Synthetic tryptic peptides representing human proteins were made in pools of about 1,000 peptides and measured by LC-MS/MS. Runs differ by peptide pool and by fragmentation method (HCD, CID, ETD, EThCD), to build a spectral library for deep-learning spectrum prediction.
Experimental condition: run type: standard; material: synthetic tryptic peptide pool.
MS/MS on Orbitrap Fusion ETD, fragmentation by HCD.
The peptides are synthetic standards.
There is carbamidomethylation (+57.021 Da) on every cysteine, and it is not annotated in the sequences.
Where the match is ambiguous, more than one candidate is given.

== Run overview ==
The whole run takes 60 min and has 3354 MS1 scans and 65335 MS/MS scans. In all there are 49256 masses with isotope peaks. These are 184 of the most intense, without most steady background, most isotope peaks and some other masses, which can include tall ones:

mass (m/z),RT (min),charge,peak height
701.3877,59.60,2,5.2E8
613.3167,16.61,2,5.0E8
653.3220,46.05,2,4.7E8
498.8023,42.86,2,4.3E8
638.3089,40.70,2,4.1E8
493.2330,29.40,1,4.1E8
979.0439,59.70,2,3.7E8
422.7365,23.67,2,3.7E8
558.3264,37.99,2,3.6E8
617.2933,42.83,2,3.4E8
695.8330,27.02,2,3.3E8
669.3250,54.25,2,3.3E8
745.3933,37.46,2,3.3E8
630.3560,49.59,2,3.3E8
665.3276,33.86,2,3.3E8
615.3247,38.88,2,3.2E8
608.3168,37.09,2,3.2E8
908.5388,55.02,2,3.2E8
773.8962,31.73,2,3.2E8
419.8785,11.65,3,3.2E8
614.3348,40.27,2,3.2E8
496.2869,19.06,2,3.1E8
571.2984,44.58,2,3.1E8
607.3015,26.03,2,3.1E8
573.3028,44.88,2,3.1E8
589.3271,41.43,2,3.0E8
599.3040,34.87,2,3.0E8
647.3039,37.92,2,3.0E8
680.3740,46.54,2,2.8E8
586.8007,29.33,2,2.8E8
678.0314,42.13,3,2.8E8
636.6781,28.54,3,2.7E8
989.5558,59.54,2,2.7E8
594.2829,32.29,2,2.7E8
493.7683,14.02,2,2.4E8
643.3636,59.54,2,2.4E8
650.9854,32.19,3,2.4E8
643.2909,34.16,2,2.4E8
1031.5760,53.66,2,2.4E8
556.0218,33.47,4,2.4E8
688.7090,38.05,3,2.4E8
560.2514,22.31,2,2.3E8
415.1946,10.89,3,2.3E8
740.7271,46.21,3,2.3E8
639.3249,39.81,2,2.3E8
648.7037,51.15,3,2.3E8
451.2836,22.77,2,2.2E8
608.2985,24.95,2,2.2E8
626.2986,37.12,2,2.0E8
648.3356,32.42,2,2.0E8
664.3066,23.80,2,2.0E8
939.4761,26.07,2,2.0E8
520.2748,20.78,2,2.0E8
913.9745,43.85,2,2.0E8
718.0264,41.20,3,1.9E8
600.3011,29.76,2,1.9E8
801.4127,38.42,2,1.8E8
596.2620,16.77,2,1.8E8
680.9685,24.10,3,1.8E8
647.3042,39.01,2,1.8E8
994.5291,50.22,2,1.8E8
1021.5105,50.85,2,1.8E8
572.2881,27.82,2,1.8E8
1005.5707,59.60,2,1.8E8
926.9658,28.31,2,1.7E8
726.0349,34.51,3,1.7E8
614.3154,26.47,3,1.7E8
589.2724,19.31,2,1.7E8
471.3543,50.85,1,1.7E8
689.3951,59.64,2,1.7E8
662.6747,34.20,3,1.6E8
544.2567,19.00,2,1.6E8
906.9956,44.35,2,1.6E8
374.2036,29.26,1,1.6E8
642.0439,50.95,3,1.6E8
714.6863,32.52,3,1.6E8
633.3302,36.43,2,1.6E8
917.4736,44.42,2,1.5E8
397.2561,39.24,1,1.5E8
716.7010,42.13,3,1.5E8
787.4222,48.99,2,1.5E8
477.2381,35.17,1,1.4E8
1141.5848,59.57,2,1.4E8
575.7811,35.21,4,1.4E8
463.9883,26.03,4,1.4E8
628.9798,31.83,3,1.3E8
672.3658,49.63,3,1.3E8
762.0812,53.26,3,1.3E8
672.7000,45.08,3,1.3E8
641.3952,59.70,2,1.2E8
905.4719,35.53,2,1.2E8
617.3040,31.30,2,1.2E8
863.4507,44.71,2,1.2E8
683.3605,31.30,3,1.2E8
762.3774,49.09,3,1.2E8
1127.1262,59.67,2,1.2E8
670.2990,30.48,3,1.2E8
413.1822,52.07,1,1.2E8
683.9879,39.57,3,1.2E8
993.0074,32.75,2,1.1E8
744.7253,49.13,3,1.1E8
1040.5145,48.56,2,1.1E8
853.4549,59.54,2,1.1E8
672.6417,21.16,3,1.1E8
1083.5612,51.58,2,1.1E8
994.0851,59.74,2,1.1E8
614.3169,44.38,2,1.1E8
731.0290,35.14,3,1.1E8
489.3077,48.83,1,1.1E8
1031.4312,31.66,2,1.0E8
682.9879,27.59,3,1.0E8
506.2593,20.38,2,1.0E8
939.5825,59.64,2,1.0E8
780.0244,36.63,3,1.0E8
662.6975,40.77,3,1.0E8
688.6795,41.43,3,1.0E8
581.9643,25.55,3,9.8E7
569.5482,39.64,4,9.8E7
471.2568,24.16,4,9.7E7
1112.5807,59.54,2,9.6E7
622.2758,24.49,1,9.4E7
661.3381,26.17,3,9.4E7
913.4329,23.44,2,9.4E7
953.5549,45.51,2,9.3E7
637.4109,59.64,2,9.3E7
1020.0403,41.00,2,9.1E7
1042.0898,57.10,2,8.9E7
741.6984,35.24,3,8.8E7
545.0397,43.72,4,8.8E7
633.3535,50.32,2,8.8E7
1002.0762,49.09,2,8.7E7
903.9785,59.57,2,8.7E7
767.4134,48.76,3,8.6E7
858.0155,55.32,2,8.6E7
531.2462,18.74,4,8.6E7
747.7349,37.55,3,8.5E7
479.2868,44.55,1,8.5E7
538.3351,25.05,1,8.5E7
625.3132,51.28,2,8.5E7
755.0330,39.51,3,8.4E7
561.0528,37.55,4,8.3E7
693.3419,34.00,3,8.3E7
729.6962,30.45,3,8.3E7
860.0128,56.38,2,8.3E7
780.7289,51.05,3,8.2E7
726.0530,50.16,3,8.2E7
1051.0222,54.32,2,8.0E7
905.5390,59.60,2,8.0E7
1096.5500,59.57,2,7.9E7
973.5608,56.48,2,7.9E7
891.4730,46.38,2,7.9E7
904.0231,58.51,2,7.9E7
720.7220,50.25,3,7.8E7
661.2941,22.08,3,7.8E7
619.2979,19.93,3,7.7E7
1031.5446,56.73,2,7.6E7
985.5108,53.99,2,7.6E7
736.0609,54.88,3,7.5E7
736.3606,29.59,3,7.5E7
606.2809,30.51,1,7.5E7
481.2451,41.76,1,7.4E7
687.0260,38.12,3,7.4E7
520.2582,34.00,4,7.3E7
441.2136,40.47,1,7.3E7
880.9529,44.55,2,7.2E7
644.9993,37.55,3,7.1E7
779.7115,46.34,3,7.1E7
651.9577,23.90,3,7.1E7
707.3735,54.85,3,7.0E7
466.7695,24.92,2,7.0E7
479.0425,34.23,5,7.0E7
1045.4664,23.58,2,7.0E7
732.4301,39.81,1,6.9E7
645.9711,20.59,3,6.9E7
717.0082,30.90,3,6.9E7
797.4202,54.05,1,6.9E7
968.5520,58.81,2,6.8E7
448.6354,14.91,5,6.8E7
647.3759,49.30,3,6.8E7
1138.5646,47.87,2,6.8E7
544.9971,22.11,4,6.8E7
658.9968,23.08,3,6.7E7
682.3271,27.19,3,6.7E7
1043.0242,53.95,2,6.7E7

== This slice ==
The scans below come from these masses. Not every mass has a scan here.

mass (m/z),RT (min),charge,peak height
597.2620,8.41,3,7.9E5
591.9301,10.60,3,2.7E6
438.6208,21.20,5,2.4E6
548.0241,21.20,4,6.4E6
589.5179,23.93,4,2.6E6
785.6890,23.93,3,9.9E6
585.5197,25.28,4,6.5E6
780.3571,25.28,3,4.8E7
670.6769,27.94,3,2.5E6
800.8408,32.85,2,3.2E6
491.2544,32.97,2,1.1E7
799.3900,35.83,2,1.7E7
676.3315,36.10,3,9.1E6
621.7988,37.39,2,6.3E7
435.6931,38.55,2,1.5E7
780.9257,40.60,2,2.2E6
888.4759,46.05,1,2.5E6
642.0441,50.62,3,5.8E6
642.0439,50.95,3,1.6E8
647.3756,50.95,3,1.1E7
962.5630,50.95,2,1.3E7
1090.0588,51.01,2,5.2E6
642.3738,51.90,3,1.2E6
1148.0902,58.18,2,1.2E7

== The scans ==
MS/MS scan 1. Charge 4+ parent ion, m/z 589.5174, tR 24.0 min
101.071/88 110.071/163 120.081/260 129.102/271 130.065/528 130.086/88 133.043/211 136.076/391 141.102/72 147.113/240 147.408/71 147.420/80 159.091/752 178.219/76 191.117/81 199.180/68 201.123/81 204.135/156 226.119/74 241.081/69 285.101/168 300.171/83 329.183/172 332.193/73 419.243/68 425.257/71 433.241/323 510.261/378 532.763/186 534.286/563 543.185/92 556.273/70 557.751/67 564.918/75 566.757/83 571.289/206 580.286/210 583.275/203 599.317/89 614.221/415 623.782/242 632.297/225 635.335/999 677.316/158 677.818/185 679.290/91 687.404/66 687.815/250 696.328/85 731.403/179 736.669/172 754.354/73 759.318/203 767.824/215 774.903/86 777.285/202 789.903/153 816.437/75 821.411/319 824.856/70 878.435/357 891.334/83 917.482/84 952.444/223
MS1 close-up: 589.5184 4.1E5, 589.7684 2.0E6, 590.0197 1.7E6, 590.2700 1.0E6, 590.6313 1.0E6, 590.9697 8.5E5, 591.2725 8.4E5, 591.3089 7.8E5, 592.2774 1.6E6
Best candidate: M(ox)HEEAYNKLNQCWTTTQGK
Confidence: 99%
Peak labels:
| m/z | ion |
|---|---|
| 147.11 | y1 |
| 204.14 | y2 |
| 332.19 | y3 |
| 433.24 | y4 |
| 534.29 | y5 |
| 635.34 | y6 |
| 821.41 | y7 |
| 736.67 | y18^3 |
| 285.10 | b2 |
| 543.19 | b4 |
| 614.22 | b5 |
| 777.29 | b6 |
| 891.33 | b7 |
| 566.76 | b9^2 |
| 623.78 | b10^2 |
| 687.82 | b11^2 |
| 767.82 | b12^2 |
| 129.10 | y1-18 |
| 130.09 | y1-17 |
| 557.75 | b9-18^2 |
| 679.29 | b11-17^2 |
| 759.32 | b12-17^2 |
| 101.07 | imm(Q) |
| 110.07 | imm(H) |
| 133.04 | imm(C(cam)) |
| 136.08 | imm(Y) |
| 159.09 | imm(W) |

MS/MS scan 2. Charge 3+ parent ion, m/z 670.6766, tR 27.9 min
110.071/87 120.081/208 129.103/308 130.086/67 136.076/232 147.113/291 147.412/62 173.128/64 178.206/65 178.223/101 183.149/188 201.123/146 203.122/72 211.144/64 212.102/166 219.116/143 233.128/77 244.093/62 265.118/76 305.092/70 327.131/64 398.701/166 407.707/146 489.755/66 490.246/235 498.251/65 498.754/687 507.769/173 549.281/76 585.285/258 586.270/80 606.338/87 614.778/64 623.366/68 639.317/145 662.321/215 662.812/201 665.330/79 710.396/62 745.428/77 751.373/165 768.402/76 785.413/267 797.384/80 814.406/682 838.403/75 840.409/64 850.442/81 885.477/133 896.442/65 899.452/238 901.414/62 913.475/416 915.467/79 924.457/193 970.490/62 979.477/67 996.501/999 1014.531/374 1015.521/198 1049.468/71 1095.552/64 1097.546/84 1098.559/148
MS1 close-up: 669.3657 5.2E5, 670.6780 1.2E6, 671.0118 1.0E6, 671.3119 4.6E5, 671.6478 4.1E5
Best candidate: QTRLEGEVTPNSLSTSYK
Confidence: 90%
Peak labels:
| m/z | ion |
|---|---|
| 147.11 | y1 |
| 498.25 | y4 |
| 585.29 | y5 |
| 785.41 | y7 |
| 899.45 | y8 |
| 996.50 | y9 |
| 498.75 | y9^2 |
| 1097.55 | y10 |
| 549.28 | y10^2 |
| 814.41 | b7 |
| 407.71 | b7^2 |
| 913.48 | b8 |
| 1014.53 | b9 |
| 507.77 | b9^2 |
| 129.10 | y1-18 |
| 130.09 | y1-17 |
| 979.48 | y9-17 |
| 489.76 | y9-18^2 |
| 490.25 | y9-17^2 |
| 212.10 | b2-18 |
| 797.38 | b7-17 |
| 398.70 | b7-18^2 |
| 896.44 | b8-17 |
| 885.48 | a8 |
| 173.13 | internal VT-28 |
| 201.12 | internal VT |
| 136.08 | imm(Y) |
| 1015.52 | b9+i |

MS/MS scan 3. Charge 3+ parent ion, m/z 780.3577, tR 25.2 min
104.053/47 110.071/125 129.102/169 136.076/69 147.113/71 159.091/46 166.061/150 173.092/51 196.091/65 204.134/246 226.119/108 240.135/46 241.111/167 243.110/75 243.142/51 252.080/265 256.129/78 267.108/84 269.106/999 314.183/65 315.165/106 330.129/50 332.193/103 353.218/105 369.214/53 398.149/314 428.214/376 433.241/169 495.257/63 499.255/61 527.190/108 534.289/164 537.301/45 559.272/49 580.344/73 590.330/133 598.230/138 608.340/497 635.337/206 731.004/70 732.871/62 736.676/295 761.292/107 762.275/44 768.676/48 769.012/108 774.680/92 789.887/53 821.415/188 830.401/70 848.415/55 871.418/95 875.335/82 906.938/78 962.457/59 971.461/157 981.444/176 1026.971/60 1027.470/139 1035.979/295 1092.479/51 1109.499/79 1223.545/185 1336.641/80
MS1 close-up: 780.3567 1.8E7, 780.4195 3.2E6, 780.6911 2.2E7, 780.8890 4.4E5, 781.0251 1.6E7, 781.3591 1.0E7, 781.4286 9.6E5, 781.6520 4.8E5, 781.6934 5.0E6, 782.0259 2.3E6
Against scan 1, this peptide measures about 15.99 Da lighter. Recurring here: that scan's y1, y2, y3, y4, y5, y6, y7 and y18^3. Moved by the same mass: scan 1's b2 to 269.11, b4 to 527.19, b5 to 598.23, b6 to 761.29, b7 to 875.34.
Best candidate: MHEEAYNKLNQCWTTTQGK
Confidence: 99%
Peak labels:
| m/z | ion |
|---|---|
| 147.11 | y1 |
| 204.13 | y2 |
| 332.19 | y3 |
| 433.24 | y4 |
| 534.29 | y5 |
| 635.34 | y6 |
| 821.42 | y7 |
| 981.44 | y8 |
| 1109.50 | y9 |
| 1223.55 | y10 |
| 1336.64 | y11 |
| 732.87 | y12^2 |
| 789.89 | y13^2 |
| 871.42 | y14^2 |
| 906.94 | y15^2 |
| 971.46 | y16^2 |
| 1035.98 | y17^2 |
| 736.68 | y18^3 |
| 269.11 | b2 |
| 398.15 | b3 |
| 527.19 | b4 |
| 598.23 | b5 |
| 761.29 | b6 |
| 875.34 | b7 |
| 129.10 | y1-18 |
| 314.18 | y3-18 |
| 315.17 | y3-17 |
| 1092.48 | y9-17 |
| 962.46 | y16-18^2 |
| 1026.97 | y17-18^2 |
| 1027.47 | y17-17^2 |
| 241.11 | a2 |
| 774.68 | prec-17^3 |
| 243.11 | internal NQ |
| 243.14 | internal NK |
| 267.11 | internal HE |
| 330.13 | internal EEA |
| 104.05 | imm(M) |
| 110.07 | imm(H) |
| 136.08 | imm(Y) |
| 159.09 | imm(W) |

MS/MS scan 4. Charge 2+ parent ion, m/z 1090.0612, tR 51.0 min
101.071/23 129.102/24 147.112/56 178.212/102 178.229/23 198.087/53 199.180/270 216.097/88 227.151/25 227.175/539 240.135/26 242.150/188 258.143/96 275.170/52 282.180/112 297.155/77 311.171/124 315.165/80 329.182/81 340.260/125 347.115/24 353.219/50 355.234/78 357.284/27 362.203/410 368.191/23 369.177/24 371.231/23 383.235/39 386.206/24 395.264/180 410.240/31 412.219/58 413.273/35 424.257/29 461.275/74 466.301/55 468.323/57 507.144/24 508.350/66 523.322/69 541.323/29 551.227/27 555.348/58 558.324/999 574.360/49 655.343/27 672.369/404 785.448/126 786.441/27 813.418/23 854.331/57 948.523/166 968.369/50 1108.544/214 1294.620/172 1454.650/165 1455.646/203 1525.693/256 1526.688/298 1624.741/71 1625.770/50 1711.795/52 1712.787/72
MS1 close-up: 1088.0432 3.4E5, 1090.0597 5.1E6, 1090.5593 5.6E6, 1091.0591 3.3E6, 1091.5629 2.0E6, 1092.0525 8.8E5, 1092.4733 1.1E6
Best candidate: LLLQSVACWCYLNPVSQK
Confidence: 99%
Peak labels:
| m/z | ion |
|---|---|
| 147.11 | y1 |
| 275.17 | y2 |
| 362.20 | y3 |
| 461.28 | y4 |
| 558.32 | y5 |
| 672.37 | y6 |
| 785.45 | y7 |
| 948.52 | y8 |
| 1108.54 | y9 |
| 1294.62 | y10 |
| 1454.65 | y11 |
| 1525.69 | y12 |
| 1624.74 | y13 |
| 1711.80 | y14 |
| 227.18 | b2 |
| 340.26 | b3 |
| 468.32 | b4 |
| 555.35 | b5 |
| 129.10 | y1-18 |
| 258.14 | y2-17 |
| 655.34 | y6-17 |
| 199.18 | a2 |
| 198.09 | internal QS-18 |
| 216.10 | internal QS |
| 242.15 | internal LQ |
| 297.16 | internal QSV-18 |
| 311.17 | internal NPV |
| 315.17 | internal QSV |
| 329.18 | internal LQS |
| 347.12 | internal CW |
| 355.23 | internal LLQ |
| 386.21 | internal QSVA |
| 412.22 | internal PVSQ |
| 424.26 | internal LNPV |
| 507.14 | internal CWC |
| 551.23 | internal CYLN |
| 101.07 | imm(Q) |
| 786.44 | y7+i |
| 1455.65 | y11+i |
| 1526.69 | y12+i |
| 1625.77 | y13+i |
| 1712.79 | y14+i |

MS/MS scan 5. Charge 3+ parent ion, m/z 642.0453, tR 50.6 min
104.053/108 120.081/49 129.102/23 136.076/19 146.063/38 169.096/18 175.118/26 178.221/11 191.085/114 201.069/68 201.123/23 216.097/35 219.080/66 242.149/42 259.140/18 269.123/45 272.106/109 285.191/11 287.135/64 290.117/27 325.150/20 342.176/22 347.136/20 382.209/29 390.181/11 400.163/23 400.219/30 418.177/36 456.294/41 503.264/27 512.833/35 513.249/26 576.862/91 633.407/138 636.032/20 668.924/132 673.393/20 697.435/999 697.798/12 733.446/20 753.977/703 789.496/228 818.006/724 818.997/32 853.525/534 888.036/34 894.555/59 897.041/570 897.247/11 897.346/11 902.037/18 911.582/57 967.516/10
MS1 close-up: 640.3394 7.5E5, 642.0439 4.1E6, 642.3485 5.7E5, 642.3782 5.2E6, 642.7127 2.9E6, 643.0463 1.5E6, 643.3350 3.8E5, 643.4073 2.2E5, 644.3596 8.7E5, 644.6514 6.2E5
Best candidate: MSAGALGALQLPGVLTRLR
Confidence: 99%
Peak labels:
| m/z | ion |
|---|---|
| 175.12 | y1 |
| 911.58 | y8 |
| 456.29 | y8^2 |
| 512.83 | y9^2 |
| 576.86 | y10^2 |
| 633.41 | y11^2 |
| 668.92 | y12^2 |
| 697.44 | y13^2 |
| 753.98 | y14^2 |
| 789.50 | y15^2 |
| 818.01 | y16^2 |
| 853.53 | y17^2 |
| 897.04 | y18^2 |
| 219.08 | b2 |
| 290.12 | b3 |
| 347.14 | b4 |
| 418.18 | b5 |
| 894.56 | y8-17 |
| 888.04 | y18-18^2 |
| 201.07 | b2-18 |
| 272.11 | b3-18 |
| 400.16 | b5-18 |
| 513.25 | b6-18 |
| 191.09 | a2 |
| 390.18 | a5 |
| 636.03 | prec-18^3 |
| 216.10 | internal SAG |
| 242.15 | internal LQ |
| 287.14 | internal SAGA |
| 104.05 | imm(M) |

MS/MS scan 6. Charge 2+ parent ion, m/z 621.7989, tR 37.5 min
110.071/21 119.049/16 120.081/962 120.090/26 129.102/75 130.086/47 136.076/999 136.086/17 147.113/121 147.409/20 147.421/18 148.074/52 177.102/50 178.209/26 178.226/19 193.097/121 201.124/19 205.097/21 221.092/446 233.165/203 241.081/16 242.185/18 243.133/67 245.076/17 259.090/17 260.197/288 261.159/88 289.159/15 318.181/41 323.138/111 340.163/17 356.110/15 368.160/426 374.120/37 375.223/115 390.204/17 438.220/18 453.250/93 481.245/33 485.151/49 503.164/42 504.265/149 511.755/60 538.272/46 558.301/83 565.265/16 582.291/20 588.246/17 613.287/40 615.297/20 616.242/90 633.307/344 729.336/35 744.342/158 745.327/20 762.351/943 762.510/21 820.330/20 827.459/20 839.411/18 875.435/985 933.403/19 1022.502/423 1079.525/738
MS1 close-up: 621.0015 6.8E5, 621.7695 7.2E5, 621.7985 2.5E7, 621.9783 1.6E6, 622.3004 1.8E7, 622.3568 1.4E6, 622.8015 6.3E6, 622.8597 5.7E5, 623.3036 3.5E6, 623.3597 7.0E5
Best candidate: YGFLEEEDLK
Confidence: 99%
Peak labels:
| m/z | ion |
|---|---|
| 147.11 | y1 |
| 260.20 | y2 |
| 375.22 | y3 |
| 504.27 | y4 |
| 633.31 | y5 |
| 762.35 | y6 |
| 875.44 | y7 |
| 438.22 | y7^2 |
| 1022.50 | y8 |
| 511.76 | y8^2 |
| 1079.53 | y9 |
| 221.09 | b2 |
| 368.16 | b3 |
| 481.25 | b4 |
| 129.10 | y1-18 |
| 130.09 | y1-17 |
| 242.19 | y2-18 |
| 615.30 | y5-18 |
| 744.34 | y6-18 |
| 745.33 | y6-17 |
| 193.10 | a2 |
| 340.16 | a3 |
| 453.25 | a4 |
| 613.29 | prec-17^2 |
| 177.10 | internal GF-28 |
| 205.10 | internal GF |
| 233.17 | internal FL-28 |
| 241.08 | internal EE-18 |
| 243.13 | internal LE |
| 245.08 | internal ED |
| 259.09 | internal EE |
| 261.16 | internal FL |
| 318.18 | internal GFL |
| 356.11 | internal EED-18 |
| 374.12 | internal EED |
| 390.20 | internal FLE |
| 503.16 | internal EEED |
| 120.08 | imm(F) |
| 136.08 | imm(Y) |

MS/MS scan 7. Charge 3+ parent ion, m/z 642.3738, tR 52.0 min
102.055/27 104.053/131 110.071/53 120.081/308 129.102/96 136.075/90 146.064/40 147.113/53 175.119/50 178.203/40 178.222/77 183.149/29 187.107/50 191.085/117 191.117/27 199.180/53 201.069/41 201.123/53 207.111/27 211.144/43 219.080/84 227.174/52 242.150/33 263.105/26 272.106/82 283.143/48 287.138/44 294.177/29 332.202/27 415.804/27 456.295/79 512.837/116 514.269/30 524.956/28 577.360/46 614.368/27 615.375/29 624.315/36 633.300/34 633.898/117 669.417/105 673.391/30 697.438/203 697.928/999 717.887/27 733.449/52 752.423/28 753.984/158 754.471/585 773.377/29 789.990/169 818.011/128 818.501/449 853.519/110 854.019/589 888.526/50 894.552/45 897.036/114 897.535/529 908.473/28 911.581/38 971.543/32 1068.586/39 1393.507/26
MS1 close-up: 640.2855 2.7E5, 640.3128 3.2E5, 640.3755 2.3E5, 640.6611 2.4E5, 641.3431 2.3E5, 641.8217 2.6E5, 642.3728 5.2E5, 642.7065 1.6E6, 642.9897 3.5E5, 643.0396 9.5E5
Compared with scan 5, the neutral mass is about 0.99 Da heavier. The peaks in common include that scan's b2, y1, y8, y8^2 and y9^2. Shifted by that mass, divided by the ion's charge: that scan's y10^2 to 577.36, y11^2 to 633.90, y12^2 to 669.42, y13^2 to 697.93, y14^2 to 754.47.
Best candidate: MSAGALGALQ(deam)LPGVLTRLR
Confidence: 99%
Peak labels:
| m/z | ion |
|---|---|
| 175.12 | y1 |
| 911.58 | y8 |
| 456.30 | y8^2 |
| 512.84 | y9^2 |
| 577.36 | y10^2 |
| 633.90 | y11^2 |
| 669.42 | y12^2 |
| 697.93 | y13^2 |
| 754.47 | y14^2 |
| 789.99 | y15^2 |
| 818.50 | y16^2 |
| 854.02 | y17^2 |
| 897.54 | y18^2 |
| 219.08 | b2 |
| 894.55 | y8-17 |
| 888.53 | y18-18^2 |
| 201.07 | b2-18 |
| 272.11 | b3-18 |
| 191.09 | a2 |
| 183.15 | internal LP-28 |
| 211.14 | internal LP |
| 242.15 | internal GAL |
| 287.14 | internal SAGA |
| 104.05 | imm(M) |

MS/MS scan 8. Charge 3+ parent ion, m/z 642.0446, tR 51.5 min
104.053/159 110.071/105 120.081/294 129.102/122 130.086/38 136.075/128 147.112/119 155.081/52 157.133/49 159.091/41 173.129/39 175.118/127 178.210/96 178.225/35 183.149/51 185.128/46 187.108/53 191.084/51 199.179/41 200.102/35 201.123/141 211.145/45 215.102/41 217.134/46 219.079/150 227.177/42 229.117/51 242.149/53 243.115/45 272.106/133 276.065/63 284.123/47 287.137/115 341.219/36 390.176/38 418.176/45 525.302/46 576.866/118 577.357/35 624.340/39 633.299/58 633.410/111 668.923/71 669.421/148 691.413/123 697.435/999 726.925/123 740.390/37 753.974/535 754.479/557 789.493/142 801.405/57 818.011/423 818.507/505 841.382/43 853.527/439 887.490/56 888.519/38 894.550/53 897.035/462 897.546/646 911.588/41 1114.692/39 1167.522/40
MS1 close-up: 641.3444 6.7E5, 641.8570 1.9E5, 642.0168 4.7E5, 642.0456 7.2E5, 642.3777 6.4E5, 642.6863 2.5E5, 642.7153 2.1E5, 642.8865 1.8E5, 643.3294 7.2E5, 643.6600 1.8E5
The same precursor as scan 5. The peaks in common include scan 5's y11^2, y12^2, y13^2, y14^2, y15^2, y16^2, y17^2 and y18^2.
Best candidate: MSAGALGALQLPGVLTRLR
Confidence: 99%
Peak labels:
| m/z | ion |
|---|---|
| 175.12 | y1 |
| 911.59 | y8 |
| 576.87 | y10^2 |
| 633.41 | y11^2 |
| 668.92 | y12^2 |
| 697.44 | y13^2 |
| 753.97 | y14^2 |
| 789.49 | y15^2 |
| 818.01 | y16^2 |
| 853.53 | y17^2 |
| 897.04 | y18^2 |
| 219.08 | b2 |
| 418.18 | b5 |
| 894.55 | y8-17 |
| 888.52 | y18-17^2 |
| 272.11 | b3-18 |
| 191.08 | a2 |
| 390.18 | a5 |
| 155.08 | internal PG |
| 157.13 | internal AL-28 |
| 183.15 | internal LP-28 |
| 185.13 | internal AL |
| 200.10 | internal AGA |
| 211.15 | internal LP |
| 242.15 | internal LQ |
| 287.14 | internal SAGA |
| 104.05 | imm(M) |
| 754.48 | y14^2+i |
| 818.51 | y16^2+i |
| 897.55 | y18^2+i |

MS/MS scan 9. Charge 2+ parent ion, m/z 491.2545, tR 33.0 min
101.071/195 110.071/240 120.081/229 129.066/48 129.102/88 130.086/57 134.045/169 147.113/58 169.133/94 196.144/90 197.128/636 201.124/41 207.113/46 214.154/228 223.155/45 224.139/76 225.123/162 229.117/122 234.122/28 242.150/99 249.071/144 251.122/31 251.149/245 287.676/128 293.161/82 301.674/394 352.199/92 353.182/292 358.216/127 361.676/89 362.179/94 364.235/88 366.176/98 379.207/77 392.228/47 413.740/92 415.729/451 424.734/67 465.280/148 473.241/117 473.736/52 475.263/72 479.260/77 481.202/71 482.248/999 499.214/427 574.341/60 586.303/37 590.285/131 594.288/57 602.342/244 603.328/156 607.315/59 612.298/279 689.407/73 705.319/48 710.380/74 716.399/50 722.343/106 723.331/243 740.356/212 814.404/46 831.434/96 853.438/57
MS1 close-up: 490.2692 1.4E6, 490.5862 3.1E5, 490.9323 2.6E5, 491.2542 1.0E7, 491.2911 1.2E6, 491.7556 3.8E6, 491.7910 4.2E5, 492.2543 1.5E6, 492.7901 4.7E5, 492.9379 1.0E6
Best candidate: QLQIHLDD
Confidence: 99%
Peak labels:
| m/z | ion |
|---|---|
| 134.05 | y1 |
| 249.07 | y2 |
| 499.21 | y4 |
| 612.30 | y5 |
| 740.36 | y6 |
| 853.44 | y7 |
| 242.15 | b2 |
| 424.73 | b7^2 |
| 481.20 | y4-18 |
| 594.29 | y5-18 |
| 722.34 | y6-18 |
| 723.33 | y6-17 |
| 361.68 | y6-18^2 |
| 224.14 | b2-18 |
| 225.12 | b2-17 |
| 352.20 | b3-18 |
| 353.18 | b3-17 |
| 465.28 | b4-18 |
| 602.34 | b5-18 |
| 603.33 | b5-17 |
| 301.67 | b5-18^2 |
| 358.22 | b6-18^2 |
| 831.43 | b7-17 |
| 415.73 | b7-18^2 |
| 101.07 | a1 |
| 214.15 | a2 |
| 482.25 | prec-18^2 |
| 201.12 | internal LD-28 |
| 223.16 | internal IH-28 |
| 229.12 | internal LD |
| 251.15 | internal IH |
| 364.24 | internal IHL |
| 366.18 | internal HLD |
| 379.21 | internal QIH |
| 479.26 | internal IHLD |
| 110.07 | imm(H) |

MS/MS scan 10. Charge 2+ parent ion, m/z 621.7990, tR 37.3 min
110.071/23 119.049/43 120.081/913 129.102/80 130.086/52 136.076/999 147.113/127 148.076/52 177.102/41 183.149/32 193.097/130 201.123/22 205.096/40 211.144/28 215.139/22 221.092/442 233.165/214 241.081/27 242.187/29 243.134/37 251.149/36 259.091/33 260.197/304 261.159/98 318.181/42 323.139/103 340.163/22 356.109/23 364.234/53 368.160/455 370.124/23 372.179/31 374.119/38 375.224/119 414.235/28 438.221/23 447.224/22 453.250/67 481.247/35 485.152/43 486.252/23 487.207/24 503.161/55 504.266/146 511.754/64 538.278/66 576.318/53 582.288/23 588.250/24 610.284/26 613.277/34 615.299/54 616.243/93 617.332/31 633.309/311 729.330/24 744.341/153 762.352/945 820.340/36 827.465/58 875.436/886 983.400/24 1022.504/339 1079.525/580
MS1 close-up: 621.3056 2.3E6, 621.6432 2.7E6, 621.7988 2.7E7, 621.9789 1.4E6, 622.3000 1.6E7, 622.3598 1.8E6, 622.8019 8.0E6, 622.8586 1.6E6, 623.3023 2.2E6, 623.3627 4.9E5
Same precursor as scan 6 and at about the same time. Recurring here: that scan's y4, y5, y6, y7, y7^2, y8, y8^2 and y9.
Best candidate: YGFLEEEDLK
Confidence: 99%
Peak labels:
| m/z | ion |
|---|---|
| 147.11 | y1 |
| 260.20 | y2 |
| 375.22 | y3 |
| 504.27 | y4 |
| 633.31 | y5 |
| 762.35 | y6 |
| 875.44 | y7 |
| 438.22 | y7^2 |
| 1022.50 | y8 |
| 511.75 | y8^2 |
| 1079.53 | y9 |
| 221.09 | b2 |
| 368.16 | b3 |
| 481.25 | b4 |
| 610.28 | b5 |
| 983.40 | b8 |
| 129.10 | y1-18 |
| 130.09 | y1-17 |
| 242.19 | y2-18 |
| 486.25 | y4-18 |
| 615.30 | y5-18 |
| 744.34 | y6-18 |
| 193.10 | a2 |
| 340.16 | a3 |
| 453.25 | a4 |
| 582.29 | a5 |
| 177.10 | internal GF-28 |
| 205.10 | internal GF |
| 215.14 | internal LE-28 |
| 233.17 | internal FL-28 |
| 241.08 | internal EE-18 |
| 243.13 | internal LE |
| 259.09 | internal EE |
| 261.16 | internal FL |
| 318.18 | internal GFL |
| 356.11 | internal EED-18 |
| 372.18 | internal LEE |
| 374.12 | internal EED |
| 447.22 | internal GFLE |
| 487.21 | internal EEDL |
| 503.16 | internal EEED |
| 120.08 | imm(F) |
| 136.08 | imm(Y) |

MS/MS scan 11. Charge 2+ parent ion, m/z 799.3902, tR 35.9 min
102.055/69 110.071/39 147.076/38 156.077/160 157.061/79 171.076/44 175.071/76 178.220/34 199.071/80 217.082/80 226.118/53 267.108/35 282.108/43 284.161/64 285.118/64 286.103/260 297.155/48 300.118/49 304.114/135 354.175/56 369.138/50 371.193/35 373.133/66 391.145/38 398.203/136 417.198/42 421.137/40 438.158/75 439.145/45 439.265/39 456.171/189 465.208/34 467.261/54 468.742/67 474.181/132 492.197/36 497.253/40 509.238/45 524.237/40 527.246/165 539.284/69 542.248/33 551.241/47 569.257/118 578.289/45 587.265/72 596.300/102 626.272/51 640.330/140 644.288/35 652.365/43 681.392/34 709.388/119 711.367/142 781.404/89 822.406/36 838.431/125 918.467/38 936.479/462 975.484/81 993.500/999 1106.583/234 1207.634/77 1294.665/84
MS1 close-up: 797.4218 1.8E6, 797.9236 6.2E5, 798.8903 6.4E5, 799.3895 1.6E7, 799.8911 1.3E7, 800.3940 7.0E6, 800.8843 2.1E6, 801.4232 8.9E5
Best candidate: SSESTLGPQALELEH
Confidence: 99%
Peak labels:
| m/z | ion |
|---|---|
| 156.08 | y1 |
| 285.12 | y2 |
| 398.20 | y3 |
| 527.25 | y4 |
| 640.33 | y5 |
| 711.37 | y6 |
| 936.48 | y8 |
| 468.74 | y8^2 |
| 993.50 | y9 |
| 497.25 | y9^2 |
| 1106.58 | y10 |
| 1207.63 | y11 |
| 1294.67 | y12 |
| 175.07 | b2 |
| 304.11 | b3 |
| 391.15 | b4 |
| 492.20 | b5 |
| 267.11 | y2-18 |
| 509.24 | y4-18 |
| 822.41 | y7-17 |
| 918.47 | y8-18 |
| 975.48 | y9-18 |
| 157.06 | b2-18 |
| 286.10 | b3-18 |
| 373.13 | b4-18 |
| 474.18 | b5-18 |
| 587.27 | b6-18 |
| 644.29 | b7-18 |
| 147.08 | a2 |
| 199.07 | internal SE-18 |
| 217.08 | internal SE |
| 226.12 | internal PQ |
| 297.16 | internal PQA |
| 354.18 | internal GPQA |
| 539.28 | internal PQALE |
| 652.37 | internal PQALEL |
| 102.06 | imm(E) |
| 110.07 | imm(H) |

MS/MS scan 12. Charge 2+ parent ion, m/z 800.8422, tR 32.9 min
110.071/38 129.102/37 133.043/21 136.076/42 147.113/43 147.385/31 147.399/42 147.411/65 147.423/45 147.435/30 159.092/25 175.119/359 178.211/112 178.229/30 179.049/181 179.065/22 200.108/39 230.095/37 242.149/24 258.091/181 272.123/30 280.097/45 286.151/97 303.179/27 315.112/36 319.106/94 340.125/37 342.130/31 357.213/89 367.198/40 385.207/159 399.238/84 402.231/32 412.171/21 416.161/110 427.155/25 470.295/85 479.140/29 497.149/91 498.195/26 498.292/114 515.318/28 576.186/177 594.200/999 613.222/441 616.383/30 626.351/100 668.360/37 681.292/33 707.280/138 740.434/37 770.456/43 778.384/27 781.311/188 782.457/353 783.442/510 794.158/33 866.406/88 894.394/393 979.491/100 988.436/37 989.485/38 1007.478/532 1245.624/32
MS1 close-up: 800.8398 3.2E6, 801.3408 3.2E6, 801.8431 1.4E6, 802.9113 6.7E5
Best candidate: DSHSGEPALLPCGTC
Confidence: 99%
Peak labels:
| m/z | ion |
|---|---|
| 179.05 | y1 |
| 280.10 | y2 |
| 497.15 | y4 |
| 594.20 | y5 |
| 707.28 | y6 |
| 340.13 | b3 |
| 427.16 | b4 |
| 613.22 | b6 |
| 781.31 | b8 |
| 894.39 | b9 |
| 1007.48 | b10 |
| 319.11 | y3-18 |
| 479.14 | y4-18 |
| 576.19 | y5-18 |
| 866.41 | a9 |
| 979.49 | a10 |
| 230.10 | internal PC-28 |
| 258.09 | internal PC |
| 315.11 | internal PCG |
| 416.16 | internal PCGT |
| 110.07 | imm(H) |
| 133.04 | imm(C(cam)) |

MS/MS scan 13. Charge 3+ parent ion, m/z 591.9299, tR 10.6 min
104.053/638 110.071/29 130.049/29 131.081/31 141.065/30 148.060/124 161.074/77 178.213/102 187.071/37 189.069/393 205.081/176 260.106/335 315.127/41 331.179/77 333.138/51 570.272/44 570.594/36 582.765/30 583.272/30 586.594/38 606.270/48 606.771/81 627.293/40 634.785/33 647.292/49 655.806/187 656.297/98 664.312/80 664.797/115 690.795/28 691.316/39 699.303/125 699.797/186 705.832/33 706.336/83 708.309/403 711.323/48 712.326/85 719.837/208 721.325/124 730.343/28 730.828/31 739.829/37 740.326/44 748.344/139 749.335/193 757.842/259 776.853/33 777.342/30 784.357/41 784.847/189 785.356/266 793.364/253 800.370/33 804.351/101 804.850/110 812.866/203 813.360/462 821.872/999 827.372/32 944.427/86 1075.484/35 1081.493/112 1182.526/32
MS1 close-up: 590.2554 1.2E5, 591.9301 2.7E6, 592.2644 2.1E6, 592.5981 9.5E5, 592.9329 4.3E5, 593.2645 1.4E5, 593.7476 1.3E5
Best candidate: MGAVSCRQGQHTQQGE
Confidence: 99%
Peak labels:
| m/z | ion |
|---|---|
| 148.06 | y1 |
| 205.08 | y2 |
| 333.14 | y3 |
| 699.30 | y6 |
| 827.37 | y7 |
| 664.80 | y11^2 |
| 708.31 | y12^2 |
| 757.84 | y13^2 |
| 793.36 | y14^2 |
| 821.87 | y15^2 |
| 189.07 | b2 |
| 260.11 | b3 |
| 1075.48 | b10 |
| 606.77 | b11^2 |
| 721.33 | b13^2 |
| 785.36 | b14^2 |
| 130.05 | y1-18 |
| 187.07 | y2-18 |
| 315.13 | y3-18 |
| 699.80 | y12-17^2 |
| 749.34 | y13-17^2 |
| 784.36 | y14-18^2 |
| 784.85 | y14-17^2 |
| 812.87 | y15-18^2 |
| 813.36 | y15-17^2 |
| 712.33 | b13-18^2 |
| 776.85 | b14-17^2 |
| 804.85 | b15-18^2 |
| 161.07 | a2 |
| 104.05 | imm(M) |
| 110.07 | imm(H) |
| 777.34 | b14-17^2+i |

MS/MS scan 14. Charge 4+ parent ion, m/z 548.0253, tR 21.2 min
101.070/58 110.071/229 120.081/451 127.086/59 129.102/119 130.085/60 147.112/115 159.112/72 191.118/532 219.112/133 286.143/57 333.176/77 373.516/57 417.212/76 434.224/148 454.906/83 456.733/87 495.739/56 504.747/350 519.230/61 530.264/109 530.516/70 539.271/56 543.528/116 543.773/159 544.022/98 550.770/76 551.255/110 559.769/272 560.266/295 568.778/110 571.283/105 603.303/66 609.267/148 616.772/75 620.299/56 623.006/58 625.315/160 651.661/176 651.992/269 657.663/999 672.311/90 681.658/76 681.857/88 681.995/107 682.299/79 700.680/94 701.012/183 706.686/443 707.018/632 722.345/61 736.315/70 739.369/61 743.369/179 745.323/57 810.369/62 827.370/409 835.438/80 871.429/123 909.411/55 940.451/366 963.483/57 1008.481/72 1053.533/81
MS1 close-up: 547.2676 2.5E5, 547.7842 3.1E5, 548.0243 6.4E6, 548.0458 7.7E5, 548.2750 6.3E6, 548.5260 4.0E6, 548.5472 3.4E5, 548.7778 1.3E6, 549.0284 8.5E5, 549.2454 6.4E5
Best candidate: AFYRSSDLIQHQATHTGEK
Confidence: 99%
Peak labels:
| m/z | ion |
|---|---|
| 147.11 | y1 |
| 333.18 | y3 |
| 434.22 | y4 |
| 571.28 | y5 |
| 286.14 | y5^2 |
| 743.37 | y7 |
| 871.43 | y8 |
| 1008.48 | y9 |
| 504.75 | y9^2 |
| 568.78 | y10^2 |
| 417.21 | y11^3 |
| 681.86 | y12^2 |
| 454.91 | y12^3 |
| 739.37 | y13^2 |
| 603.30 | y16^3 |
| 657.66 | y17^3 |
| 706.69 | y18^3 |
| 530.26 | y18^4 |
| 219.11 | b2 |
| 625.32 | b5 |
| 827.37 | b7 |
| 940.45 | b8 |
| 1053.53 | b9 |
| 681.66 | b18^3 |
| 129.10 | y1-18 |
| 130.09 | y1-17 |
| 495.74 | y9-18^2 |
| 559.77 | y10-18^2 |
| 560.27 | y10-17^2 |
| 191.12 | a2 |
| 543.53 | prec-18^4 |
| 543.77 | prec-17^4 |
| 101.07 | imm(Q) |
| 110.07 | imm(H) |
| 120.08 | imm(F) |
| 530.52 | y18^4+i |
| 544.02 | prec-17^4+i |
| 682.00 | b18^3+i |
| 707.02 | y18^3+i |

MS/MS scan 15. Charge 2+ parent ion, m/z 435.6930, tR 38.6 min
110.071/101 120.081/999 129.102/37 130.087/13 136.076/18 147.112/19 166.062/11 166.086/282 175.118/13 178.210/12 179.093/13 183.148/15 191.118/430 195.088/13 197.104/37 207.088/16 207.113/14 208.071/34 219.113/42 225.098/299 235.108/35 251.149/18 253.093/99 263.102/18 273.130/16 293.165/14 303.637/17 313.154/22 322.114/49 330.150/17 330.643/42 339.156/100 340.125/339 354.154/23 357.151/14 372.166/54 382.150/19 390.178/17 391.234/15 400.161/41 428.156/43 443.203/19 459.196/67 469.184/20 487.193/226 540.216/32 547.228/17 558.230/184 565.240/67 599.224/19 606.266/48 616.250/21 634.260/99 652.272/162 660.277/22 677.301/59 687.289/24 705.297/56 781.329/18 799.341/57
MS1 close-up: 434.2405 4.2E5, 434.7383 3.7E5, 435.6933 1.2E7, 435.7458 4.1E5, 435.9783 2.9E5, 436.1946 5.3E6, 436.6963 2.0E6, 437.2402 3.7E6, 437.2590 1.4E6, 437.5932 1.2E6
Best candidate: AFSHDFF
Confidence: 99%
Peak labels:
| m/z | ion |
|---|---|
| 166.09 | y1 |
| 313.15 | y2 |
| 565.24 | y4 |
| 652.27 | y5 |
| 799.34 | y6 |
| 219.11 | b2 |
| 443.20 | b4 |
| 558.23 | b5 |
| 705.30 | b6 |
| 547.23 | y4-18 |
| 634.26 | y5-18 |
| 781.33 | y6-18 |
| 540.22 | b5-18 |
| 687.29 | b6-18 |
| 191.12 | a2 |
| 677.30 | a6 |
| 197.10 | internal SH-28 |
| 207.09 | internal SH-18 |
| 207.11 | internal FS-28 |
| 225.10 | internal SH |
| 235.11 | internal FS |
| 253.09 | internal HD |
| 263.10 | internal DF |
| 322.11 | internal SHD-18 |
| 340.13 | internal SHD |
| 354.15 | internal FSH-18 |
| 372.17 | internal FSH |
| 400.16 | internal HDF |
| 487.19 | internal FSHD |
| 110.07 | imm(H) |
| 120.08 | imm(F) |

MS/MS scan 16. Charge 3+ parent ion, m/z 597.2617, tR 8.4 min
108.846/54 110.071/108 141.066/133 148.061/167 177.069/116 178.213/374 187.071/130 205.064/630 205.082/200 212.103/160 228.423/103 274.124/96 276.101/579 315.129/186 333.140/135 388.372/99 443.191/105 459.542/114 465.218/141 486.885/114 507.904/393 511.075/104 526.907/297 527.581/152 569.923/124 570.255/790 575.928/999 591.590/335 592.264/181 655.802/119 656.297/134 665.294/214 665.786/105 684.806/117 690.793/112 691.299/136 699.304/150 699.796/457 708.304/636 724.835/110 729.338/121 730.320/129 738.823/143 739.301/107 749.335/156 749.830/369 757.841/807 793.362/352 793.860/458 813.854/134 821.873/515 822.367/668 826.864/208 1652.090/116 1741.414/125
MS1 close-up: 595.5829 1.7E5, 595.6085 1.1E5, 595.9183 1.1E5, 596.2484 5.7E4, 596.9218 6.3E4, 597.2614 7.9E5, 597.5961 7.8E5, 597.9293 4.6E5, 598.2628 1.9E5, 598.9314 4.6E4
Compared with scan 13, this peptide measures about 16.00 Da heavier. Recurring here: that scan's y1, y2, y3, y6, y12^2 and y13^2. Shifted by that mass, divided by the ion's charge: that scan's b2 to 205.06, b3 to 276.10, b14^2 to 793.36.
Best candidate: M(ox)GAVSCRQGQHTQQGE
Confidence: 99%
Peak labels:
| m/z | ion |
|---|---|
| 148.06 | y1 |
| 205.08 | y2 |
| 333.14 | y3 |
| 699.30 | y6 |
| 708.30 | y12^2 |
| 757.84 | y13^2 |
| 205.06 | b2 |
| 276.10 | b3 |
| 665.29 | b12^2 |
| 793.36 | b14^2 |
| 821.87 | b15^2 |
| 187.07 | y2-18 |
| 315.13 | y3-18 |
| 443.19 | y4-18 |
| 699.80 | y12-17^2 |
| 749.34 | y13-17^2 |
| 141.07 | b2-64 |
| 212.10 | b3-64 |
| 656.30 | b12-18^2 |
| 177.07 | a2 |
| 575.93 | prec-64^3 |
| 591.59 | prec-17^3 |
| 110.07 | imm(H) |
| 665.79 | b12^2+i |
| 793.86 | b14^2+i |
| 822.37 | b15^2+i |

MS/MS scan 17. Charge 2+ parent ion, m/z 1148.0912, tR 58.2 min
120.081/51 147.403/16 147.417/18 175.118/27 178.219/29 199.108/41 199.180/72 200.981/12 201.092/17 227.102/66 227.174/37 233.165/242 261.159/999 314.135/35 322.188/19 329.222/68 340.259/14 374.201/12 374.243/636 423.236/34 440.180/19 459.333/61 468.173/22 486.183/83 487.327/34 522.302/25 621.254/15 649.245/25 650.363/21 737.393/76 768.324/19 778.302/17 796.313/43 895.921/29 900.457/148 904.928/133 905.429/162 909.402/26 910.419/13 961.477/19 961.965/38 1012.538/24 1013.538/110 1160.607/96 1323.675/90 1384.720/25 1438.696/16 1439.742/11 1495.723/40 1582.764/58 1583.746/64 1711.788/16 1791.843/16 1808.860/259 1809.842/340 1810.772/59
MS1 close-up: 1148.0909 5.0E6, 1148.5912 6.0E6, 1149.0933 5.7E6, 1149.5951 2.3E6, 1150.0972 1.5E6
Best candidate: FLLIPESGDYFIYSQVTFR
Confidence: 99%
Peak labels:
| m/z | ion |
|---|---|
| 175.12 | y1 |
| 322.19 | y2 |
| 423.24 | y3 |
| 522.30 | y4 |
| 650.36 | y5 |
| 737.39 | y6 |
| 900.46 | y7 |
| 1013.54 | y8 |
| 1160.61 | y9 |
| 1323.68 | y10 |
| 1438.70 | y11 |
| 1495.72 | y12 |
| 1582.76 | y13 |
| 1711.79 | y14 |
| 1808.86 | y15 |
| 904.93 | y15^2 |
| 961.48 | y16^2 |
| 261.16 | b2 |
| 374.24 | b3 |
| 487.33 | b4 |
| 1791.84 | y15-17 |
| 895.92 | y15-18^2 |
| 233.17 | a2 |
| 459.33 | a4 |
| 199.11 | internal PE-28 |
| 199.18 | internal LL-28 |
| 227.10 | internal PE |
| 227.17 | internal LL |
| 314.14 | internal PES |
| 340.26 | internal LLI |
| 486.18 | internal PESGD |
| 649.25 | internal PESGDY |
| 120.08 | imm(F) |
| 905.43 | y15^2+i |
| 961.97 | y16^2+i |
| 1583.75 | y13+i |
| 1809.84 | y15+i |

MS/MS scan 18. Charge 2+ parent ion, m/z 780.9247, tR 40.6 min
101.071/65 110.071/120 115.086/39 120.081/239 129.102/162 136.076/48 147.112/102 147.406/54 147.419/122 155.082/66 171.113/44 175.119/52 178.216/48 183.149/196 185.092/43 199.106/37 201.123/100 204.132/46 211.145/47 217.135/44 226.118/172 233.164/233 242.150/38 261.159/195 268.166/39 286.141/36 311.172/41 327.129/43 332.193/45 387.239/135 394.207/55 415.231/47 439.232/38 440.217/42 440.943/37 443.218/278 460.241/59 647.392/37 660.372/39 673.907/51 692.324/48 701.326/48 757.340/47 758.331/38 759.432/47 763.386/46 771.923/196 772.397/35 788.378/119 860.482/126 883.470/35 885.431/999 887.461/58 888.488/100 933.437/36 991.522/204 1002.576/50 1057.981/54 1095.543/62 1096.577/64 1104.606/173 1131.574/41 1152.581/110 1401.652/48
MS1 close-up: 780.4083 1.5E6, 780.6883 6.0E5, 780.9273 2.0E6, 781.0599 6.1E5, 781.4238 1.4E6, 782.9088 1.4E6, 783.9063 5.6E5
Best candidate: QAGSILMTVNTLQGK
Confidence: 99%
Peak labels:
| m/z | ion |
|---|---|
| 147.11 | y1 |
| 204.13 | y2 |
| 332.19 | y3 |
| 660.37 | y6 |
| 759.43 | y7 |
| 860.48 | y8 |
| 991.52 | y9 |
| 1104.61 | y10 |
| 129.10 | y1-18 |
| 327.13 | b4-17 |
| 439.23 | b5-18 |
| 440.22 | b5-17 |
| 883.47 | b9-18 |
| 101.07 | a1 |
| 771.92 | prec-18^2 |
| 772.40 | prec-17^2 |

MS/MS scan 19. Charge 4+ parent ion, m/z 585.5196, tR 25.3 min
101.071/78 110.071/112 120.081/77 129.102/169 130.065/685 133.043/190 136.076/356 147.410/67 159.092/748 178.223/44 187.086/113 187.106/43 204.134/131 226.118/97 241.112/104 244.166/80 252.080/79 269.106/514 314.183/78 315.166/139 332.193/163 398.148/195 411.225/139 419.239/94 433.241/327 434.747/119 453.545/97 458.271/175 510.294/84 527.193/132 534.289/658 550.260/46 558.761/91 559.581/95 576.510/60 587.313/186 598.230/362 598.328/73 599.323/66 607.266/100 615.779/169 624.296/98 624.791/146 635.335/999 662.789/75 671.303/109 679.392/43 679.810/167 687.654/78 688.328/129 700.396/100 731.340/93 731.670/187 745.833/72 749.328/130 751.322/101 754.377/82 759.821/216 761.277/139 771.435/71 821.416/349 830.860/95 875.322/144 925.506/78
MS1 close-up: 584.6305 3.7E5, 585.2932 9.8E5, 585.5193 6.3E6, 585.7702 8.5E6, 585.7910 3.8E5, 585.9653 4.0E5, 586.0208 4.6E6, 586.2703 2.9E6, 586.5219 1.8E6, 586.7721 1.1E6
Same neutral mass as scan 3, at another charge and at about the same time. Recurring here: scan 3's b4, b5, y2, y3, y4, y5, y6 and y7.
Best candidate: MHEEAYNKLNQCWTTTQGK
Confidence: 99%
Peak labels:
| m/z | ion |
|---|---|
| 204.13 | y2 |
| 332.19 | y3 |
| 433.24 | y4 |
| 534.29 | y5 |
| 635.34 | y6 |
| 821.42 | y7 |
| 269.11 | b2 |
| 398.15 | b3 |
| 527.19 | b4 |
| 598.23 | b5 |
| 558.76 | b9^2 |
| 615.78 | b10^2 |
| 679.81 | b11^2 |
| 453.55 | b11^3 |
| 759.82 | b12^2 |
| 129.10 | y1-18 |
| 187.11 | y2-17 |
| 314.18 | y3-18 |
| 315.17 | y3-17 |
| 607.27 | b10-17^2 |
| 671.30 | b11-17^2 |
| 751.32 | b12-17^2 |
| 241.11 | a2 |
| 101.07 | imm(Q) |
| 110.07 | imm(H) |
| 133.04 | imm(C(cam)) |
| 136.08 | imm(Y) |
| 159.09 | imm(W) |

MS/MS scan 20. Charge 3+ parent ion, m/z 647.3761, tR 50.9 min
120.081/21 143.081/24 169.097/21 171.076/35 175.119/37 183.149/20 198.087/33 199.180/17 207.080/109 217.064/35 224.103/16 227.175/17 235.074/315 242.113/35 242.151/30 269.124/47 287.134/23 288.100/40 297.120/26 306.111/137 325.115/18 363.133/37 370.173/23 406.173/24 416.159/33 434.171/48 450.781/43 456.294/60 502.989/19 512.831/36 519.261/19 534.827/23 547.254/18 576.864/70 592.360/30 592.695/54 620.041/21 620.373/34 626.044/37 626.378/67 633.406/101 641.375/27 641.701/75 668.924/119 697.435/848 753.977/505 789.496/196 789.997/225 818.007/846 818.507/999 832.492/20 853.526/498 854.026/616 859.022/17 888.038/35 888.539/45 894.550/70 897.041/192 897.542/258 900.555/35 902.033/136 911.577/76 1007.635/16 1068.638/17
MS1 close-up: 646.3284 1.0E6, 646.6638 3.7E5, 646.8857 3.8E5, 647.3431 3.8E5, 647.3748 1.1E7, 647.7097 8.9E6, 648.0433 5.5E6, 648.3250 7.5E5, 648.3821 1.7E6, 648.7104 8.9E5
Compared with scan 5, the neutral mass is about 15.99 Da heavier. Recurring here: scan 5's y11^2, y12^2, y13^2, y14^2, y15^2, y16^2, y17^2 and y18^2. Moved by the same mass: that scan's b2 to 235.07, b3 to 306.11, b4 to 363.13, b5 to 434.17.
Best candidate: M(ox)SAGALGALQLPGVLTRLR
Confidence: 99%
Peak labels:
| m/z | ion |
|---|---|
| 175.12 | y1 |
| 911.58 | y8 |
| 456.29 | y8^2 |
| 512.83 | y9^2 |
| 576.86 | y10^2 |
| 633.41 | y11^2 |
| 668.92 | y12^2 |
| 697.44 | y13^2 |
| 753.98 | y14^2 |
| 789.50 | y15^2 |
| 818.01 | y16^2 |
| 853.53 | y17^2 |
| 897.04 | y18^2 |
| 235.07 | b2 |
| 306.11 | b3 |
| 363.13 | b4 |
| 434.17 | b5 |
| 547.25 | b6 |
| 894.55 | y8-17 |
| 1007.64 | y9-17 |
| 888.04 | y18-18^2 |
| 171.08 | b2-64 |
| 217.06 | b2-18 |
| 242.11 | b3-64 |
| 288.10 | b3-18 |
| 370.17 | b5-64 |
| 416.16 | b5-18 |
| 207.08 | a2 |
| 406.17 | a5 |
| 519.26 | a6 |
| 626.04 | prec-64^3 |
| 641.38 | prec-18^3 |
| 641.70 | prec-17^3 |
| 242.15 | internal LQ |
| 287.13 | internal SAGA |
| 626.38 | prec-64^3+i |
| 790.00 | y15^2+i |
| 818.51 | y16^2+i |
| 854.03 | y17^2+i |
| 888.54 | y18-18^2+i |
| 897.54 | y18^2+i |

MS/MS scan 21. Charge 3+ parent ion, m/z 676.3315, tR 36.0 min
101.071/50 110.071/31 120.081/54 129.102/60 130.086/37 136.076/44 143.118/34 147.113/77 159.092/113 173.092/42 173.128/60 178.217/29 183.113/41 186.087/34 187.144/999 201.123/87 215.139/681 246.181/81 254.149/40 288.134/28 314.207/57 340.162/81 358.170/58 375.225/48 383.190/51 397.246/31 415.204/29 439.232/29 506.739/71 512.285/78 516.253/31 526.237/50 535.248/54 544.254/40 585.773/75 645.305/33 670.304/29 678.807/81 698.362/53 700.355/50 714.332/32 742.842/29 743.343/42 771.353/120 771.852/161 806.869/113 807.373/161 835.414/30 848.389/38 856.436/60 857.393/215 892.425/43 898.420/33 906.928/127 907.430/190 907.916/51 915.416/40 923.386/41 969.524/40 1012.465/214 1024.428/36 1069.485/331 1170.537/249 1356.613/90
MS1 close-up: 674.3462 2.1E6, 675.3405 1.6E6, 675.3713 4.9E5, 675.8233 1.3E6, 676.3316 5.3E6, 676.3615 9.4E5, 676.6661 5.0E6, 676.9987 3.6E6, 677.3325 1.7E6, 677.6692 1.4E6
Best candidate: TLVTAGGAWTGPGCWHEVK
Confidence: 99%
Peak labels:
| m/z | ion |
|---|---|
| 147.11 | y1 |
| 246.18 | y2 |
| 375.23 | y3 |
| 512.29 | y4 |
| 698.36 | y5 |
| 915.42 | y7 |
| 1012.47 | y8 |
| 506.74 | y8^2 |
| 1069.49 | y9 |
| 535.25 | y9^2 |
| 1170.54 | y10 |
| 585.77 | y10^2 |
| 1356.61 | y11 |
| 678.81 | y11^2 |
| 714.33 | y12^2 |
| 742.84 | y13^2 |
| 771.35 | y14^2 |
| 806.87 | y15^2 |
| 857.39 | y16^2 |
| 906.93 | y17^2 |
| 215.14 | b2 |
| 314.21 | b3 |
| 129.10 | y1-18 |
| 130.09 | y1-17 |
| 526.24 | y9-18^2 |
| 848.39 | y16-18^2 |
| 397.25 | b4-18 |
| 187.14 | a2 |
| 173.09 | internal TA |
| 173.13 | internal VT-28 |
| 183.11 | internal VT-18 |
| 186.09 | internal AGG |
| 201.12 | internal VT |
| 288.13 | internal WT |
| 110.07 | imm(H) |
| 159.09 | imm(W) |
| 743.34 | y13^2+i |
| 771.85 | y14^2+i |
| 807.37 | y15^2+i |
| 907.43 | y17^2+i |

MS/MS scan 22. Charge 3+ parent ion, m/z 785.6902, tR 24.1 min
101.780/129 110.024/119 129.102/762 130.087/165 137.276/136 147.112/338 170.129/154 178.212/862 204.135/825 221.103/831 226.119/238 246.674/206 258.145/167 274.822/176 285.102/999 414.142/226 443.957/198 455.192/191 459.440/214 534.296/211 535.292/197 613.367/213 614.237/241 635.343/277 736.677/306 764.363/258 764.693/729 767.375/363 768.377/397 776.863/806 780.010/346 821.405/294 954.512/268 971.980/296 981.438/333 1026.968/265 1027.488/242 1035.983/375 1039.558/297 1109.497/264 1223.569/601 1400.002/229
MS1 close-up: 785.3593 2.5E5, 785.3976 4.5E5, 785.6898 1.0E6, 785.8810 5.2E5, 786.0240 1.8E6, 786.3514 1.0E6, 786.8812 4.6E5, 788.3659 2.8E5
The same neutral mass as scan 1, at another charge and at about the same time. Shared peaks include that scan's b2, y1, y2, y5, y6, y7 and y18^3.
Best candidate: M(ox)HEEAYNKLNQCWTTTQGK
Confidence: 99%
Peak labels:
| m/z | ion |
|---|---|
| 147.11 | y1 |
| 204.14 | y2 |
| 534.30 | y5 |
| 635.34 | y6 |
| 821.41 | y7 |
| 981.44 | y8 |
| 1109.50 | y9 |
| 1223.57 | y10 |
| 1035.98 | y17^2 |
| 736.68 | y18^3 |
| 285.10 | b2 |
| 414.14 | b3 |
| 614.24 | b5 |
| 129.10 | y1-18 |
| 130.09 | y1-17 |
| 1026.97 | y17-18^2 |
| 1027.49 | y17-17^2 |
| 221.10 | b2-64 |
| 764.36 | prec-64^3 |
| 780.01 | prec-17^3 |

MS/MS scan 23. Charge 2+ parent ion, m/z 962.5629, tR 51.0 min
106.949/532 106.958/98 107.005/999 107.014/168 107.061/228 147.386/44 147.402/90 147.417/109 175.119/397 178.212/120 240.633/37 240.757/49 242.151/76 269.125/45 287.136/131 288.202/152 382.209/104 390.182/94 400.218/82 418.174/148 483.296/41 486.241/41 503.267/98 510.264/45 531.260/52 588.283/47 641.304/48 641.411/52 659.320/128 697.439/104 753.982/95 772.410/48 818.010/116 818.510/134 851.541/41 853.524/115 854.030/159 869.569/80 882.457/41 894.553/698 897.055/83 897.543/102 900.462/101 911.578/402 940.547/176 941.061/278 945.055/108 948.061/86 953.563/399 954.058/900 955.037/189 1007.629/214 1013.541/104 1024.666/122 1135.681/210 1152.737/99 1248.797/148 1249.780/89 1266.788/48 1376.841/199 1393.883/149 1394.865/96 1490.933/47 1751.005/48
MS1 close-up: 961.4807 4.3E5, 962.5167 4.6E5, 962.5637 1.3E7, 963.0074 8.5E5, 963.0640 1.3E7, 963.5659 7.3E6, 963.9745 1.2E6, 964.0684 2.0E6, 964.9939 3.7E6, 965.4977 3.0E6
Same neutral mass as scan 8, at another charge. Shared peaks include scan 8's b5, y1, y8, y13^2, y14^2, y16^2, y17^2 and y18^2.
Best candidate: MSAGALGALQLPGVLTRLR
Confidence: 99%
Peak labels:
| m/z | ion |
|---|---|
| 175.12 | y1 |
| 288.20 | y2 |
| 911.58 | y8 |
| 1024.67 | y9 |
| 1152.74 | y10 |
| 1393.88 | y13 |
| 697.44 | y13^2 |
| 753.98 | y14^2 |
| 818.01 | y16^2 |
| 853.52 | y17^2 |
| 897.06 | y18^2 |
| 418.17 | b5 |
| 531.26 | b6 |
| 588.28 | b7 |
| 659.32 | b8 |
| 772.41 | b9 |
| 900.46 | b10 |
| 1013.54 | b11 |
| 641.41 | y5-17 |
| 894.55 | y8-17 |
| 1007.63 | y9-17 |
| 1135.68 | y10-17 |
| 1248.80 | y11-17 |
| 1376.84 | y13-17 |
| 641.30 | b8-18 |
| 882.46 | b10-18 |
| 390.18 | a5 |
| 503.27 | a6 |
| 953.56 | prec-18^2 |
| 954.06 | prec-17^2 |
| 242.15 | internal LQ |
| 287.14 | internal SAGA |
| 818.51 | y16^2+i |
| 854.03 | y17^2+i |
| 897.54 | y18^2+i |
| 1249.78 | y11-17+i |
| 1394.87 | y13+i |

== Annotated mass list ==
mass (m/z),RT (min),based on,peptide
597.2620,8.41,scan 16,M(ox)GAVSCRQGQHTQQGE
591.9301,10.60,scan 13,MGAVSCRQGQHTQQGE
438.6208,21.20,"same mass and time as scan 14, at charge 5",AFYRSSDLIQHQATHTGEK
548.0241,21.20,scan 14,AFYRSSDLIQHQATHTGEK
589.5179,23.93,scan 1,M(ox)HEEAYNKLNQCWTTTQGK
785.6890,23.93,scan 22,M(ox)HEEAYNKLNQCWTTTQGK
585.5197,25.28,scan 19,MHEEAYNKLNQCWTTTQGK
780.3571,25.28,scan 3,MHEEAYNKLNQCWTTTQGK
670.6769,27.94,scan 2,QTRLEGEVTPNSLSTSYK
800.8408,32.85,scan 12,DSHSGEPALLPCGTC
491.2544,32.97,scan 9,QLQIHLDD
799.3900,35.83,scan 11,SSESTLGPQALELEH
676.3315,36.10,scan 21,TLVTAGGAWTGPGCWHEVK
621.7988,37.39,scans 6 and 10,YGFLEEEDLK
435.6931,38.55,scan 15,AFSHDFF
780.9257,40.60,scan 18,QAGSILMTVNTLQGK
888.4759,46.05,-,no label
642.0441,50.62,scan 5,MSAGALGALQLPGVLTRLR
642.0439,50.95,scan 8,MSAGALGALQLPGVLTRLR
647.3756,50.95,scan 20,M(ox)SAGALGALQLPGVLTRLR
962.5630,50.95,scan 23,MSAGALGALQLPGVLTRLR
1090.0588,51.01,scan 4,LLLQSVACWCYLNPVSQK
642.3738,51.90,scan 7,MSAGALGALQ(deam)LPGVLTRLR
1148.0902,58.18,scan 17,FLLIPESGDYFIYSQVTFR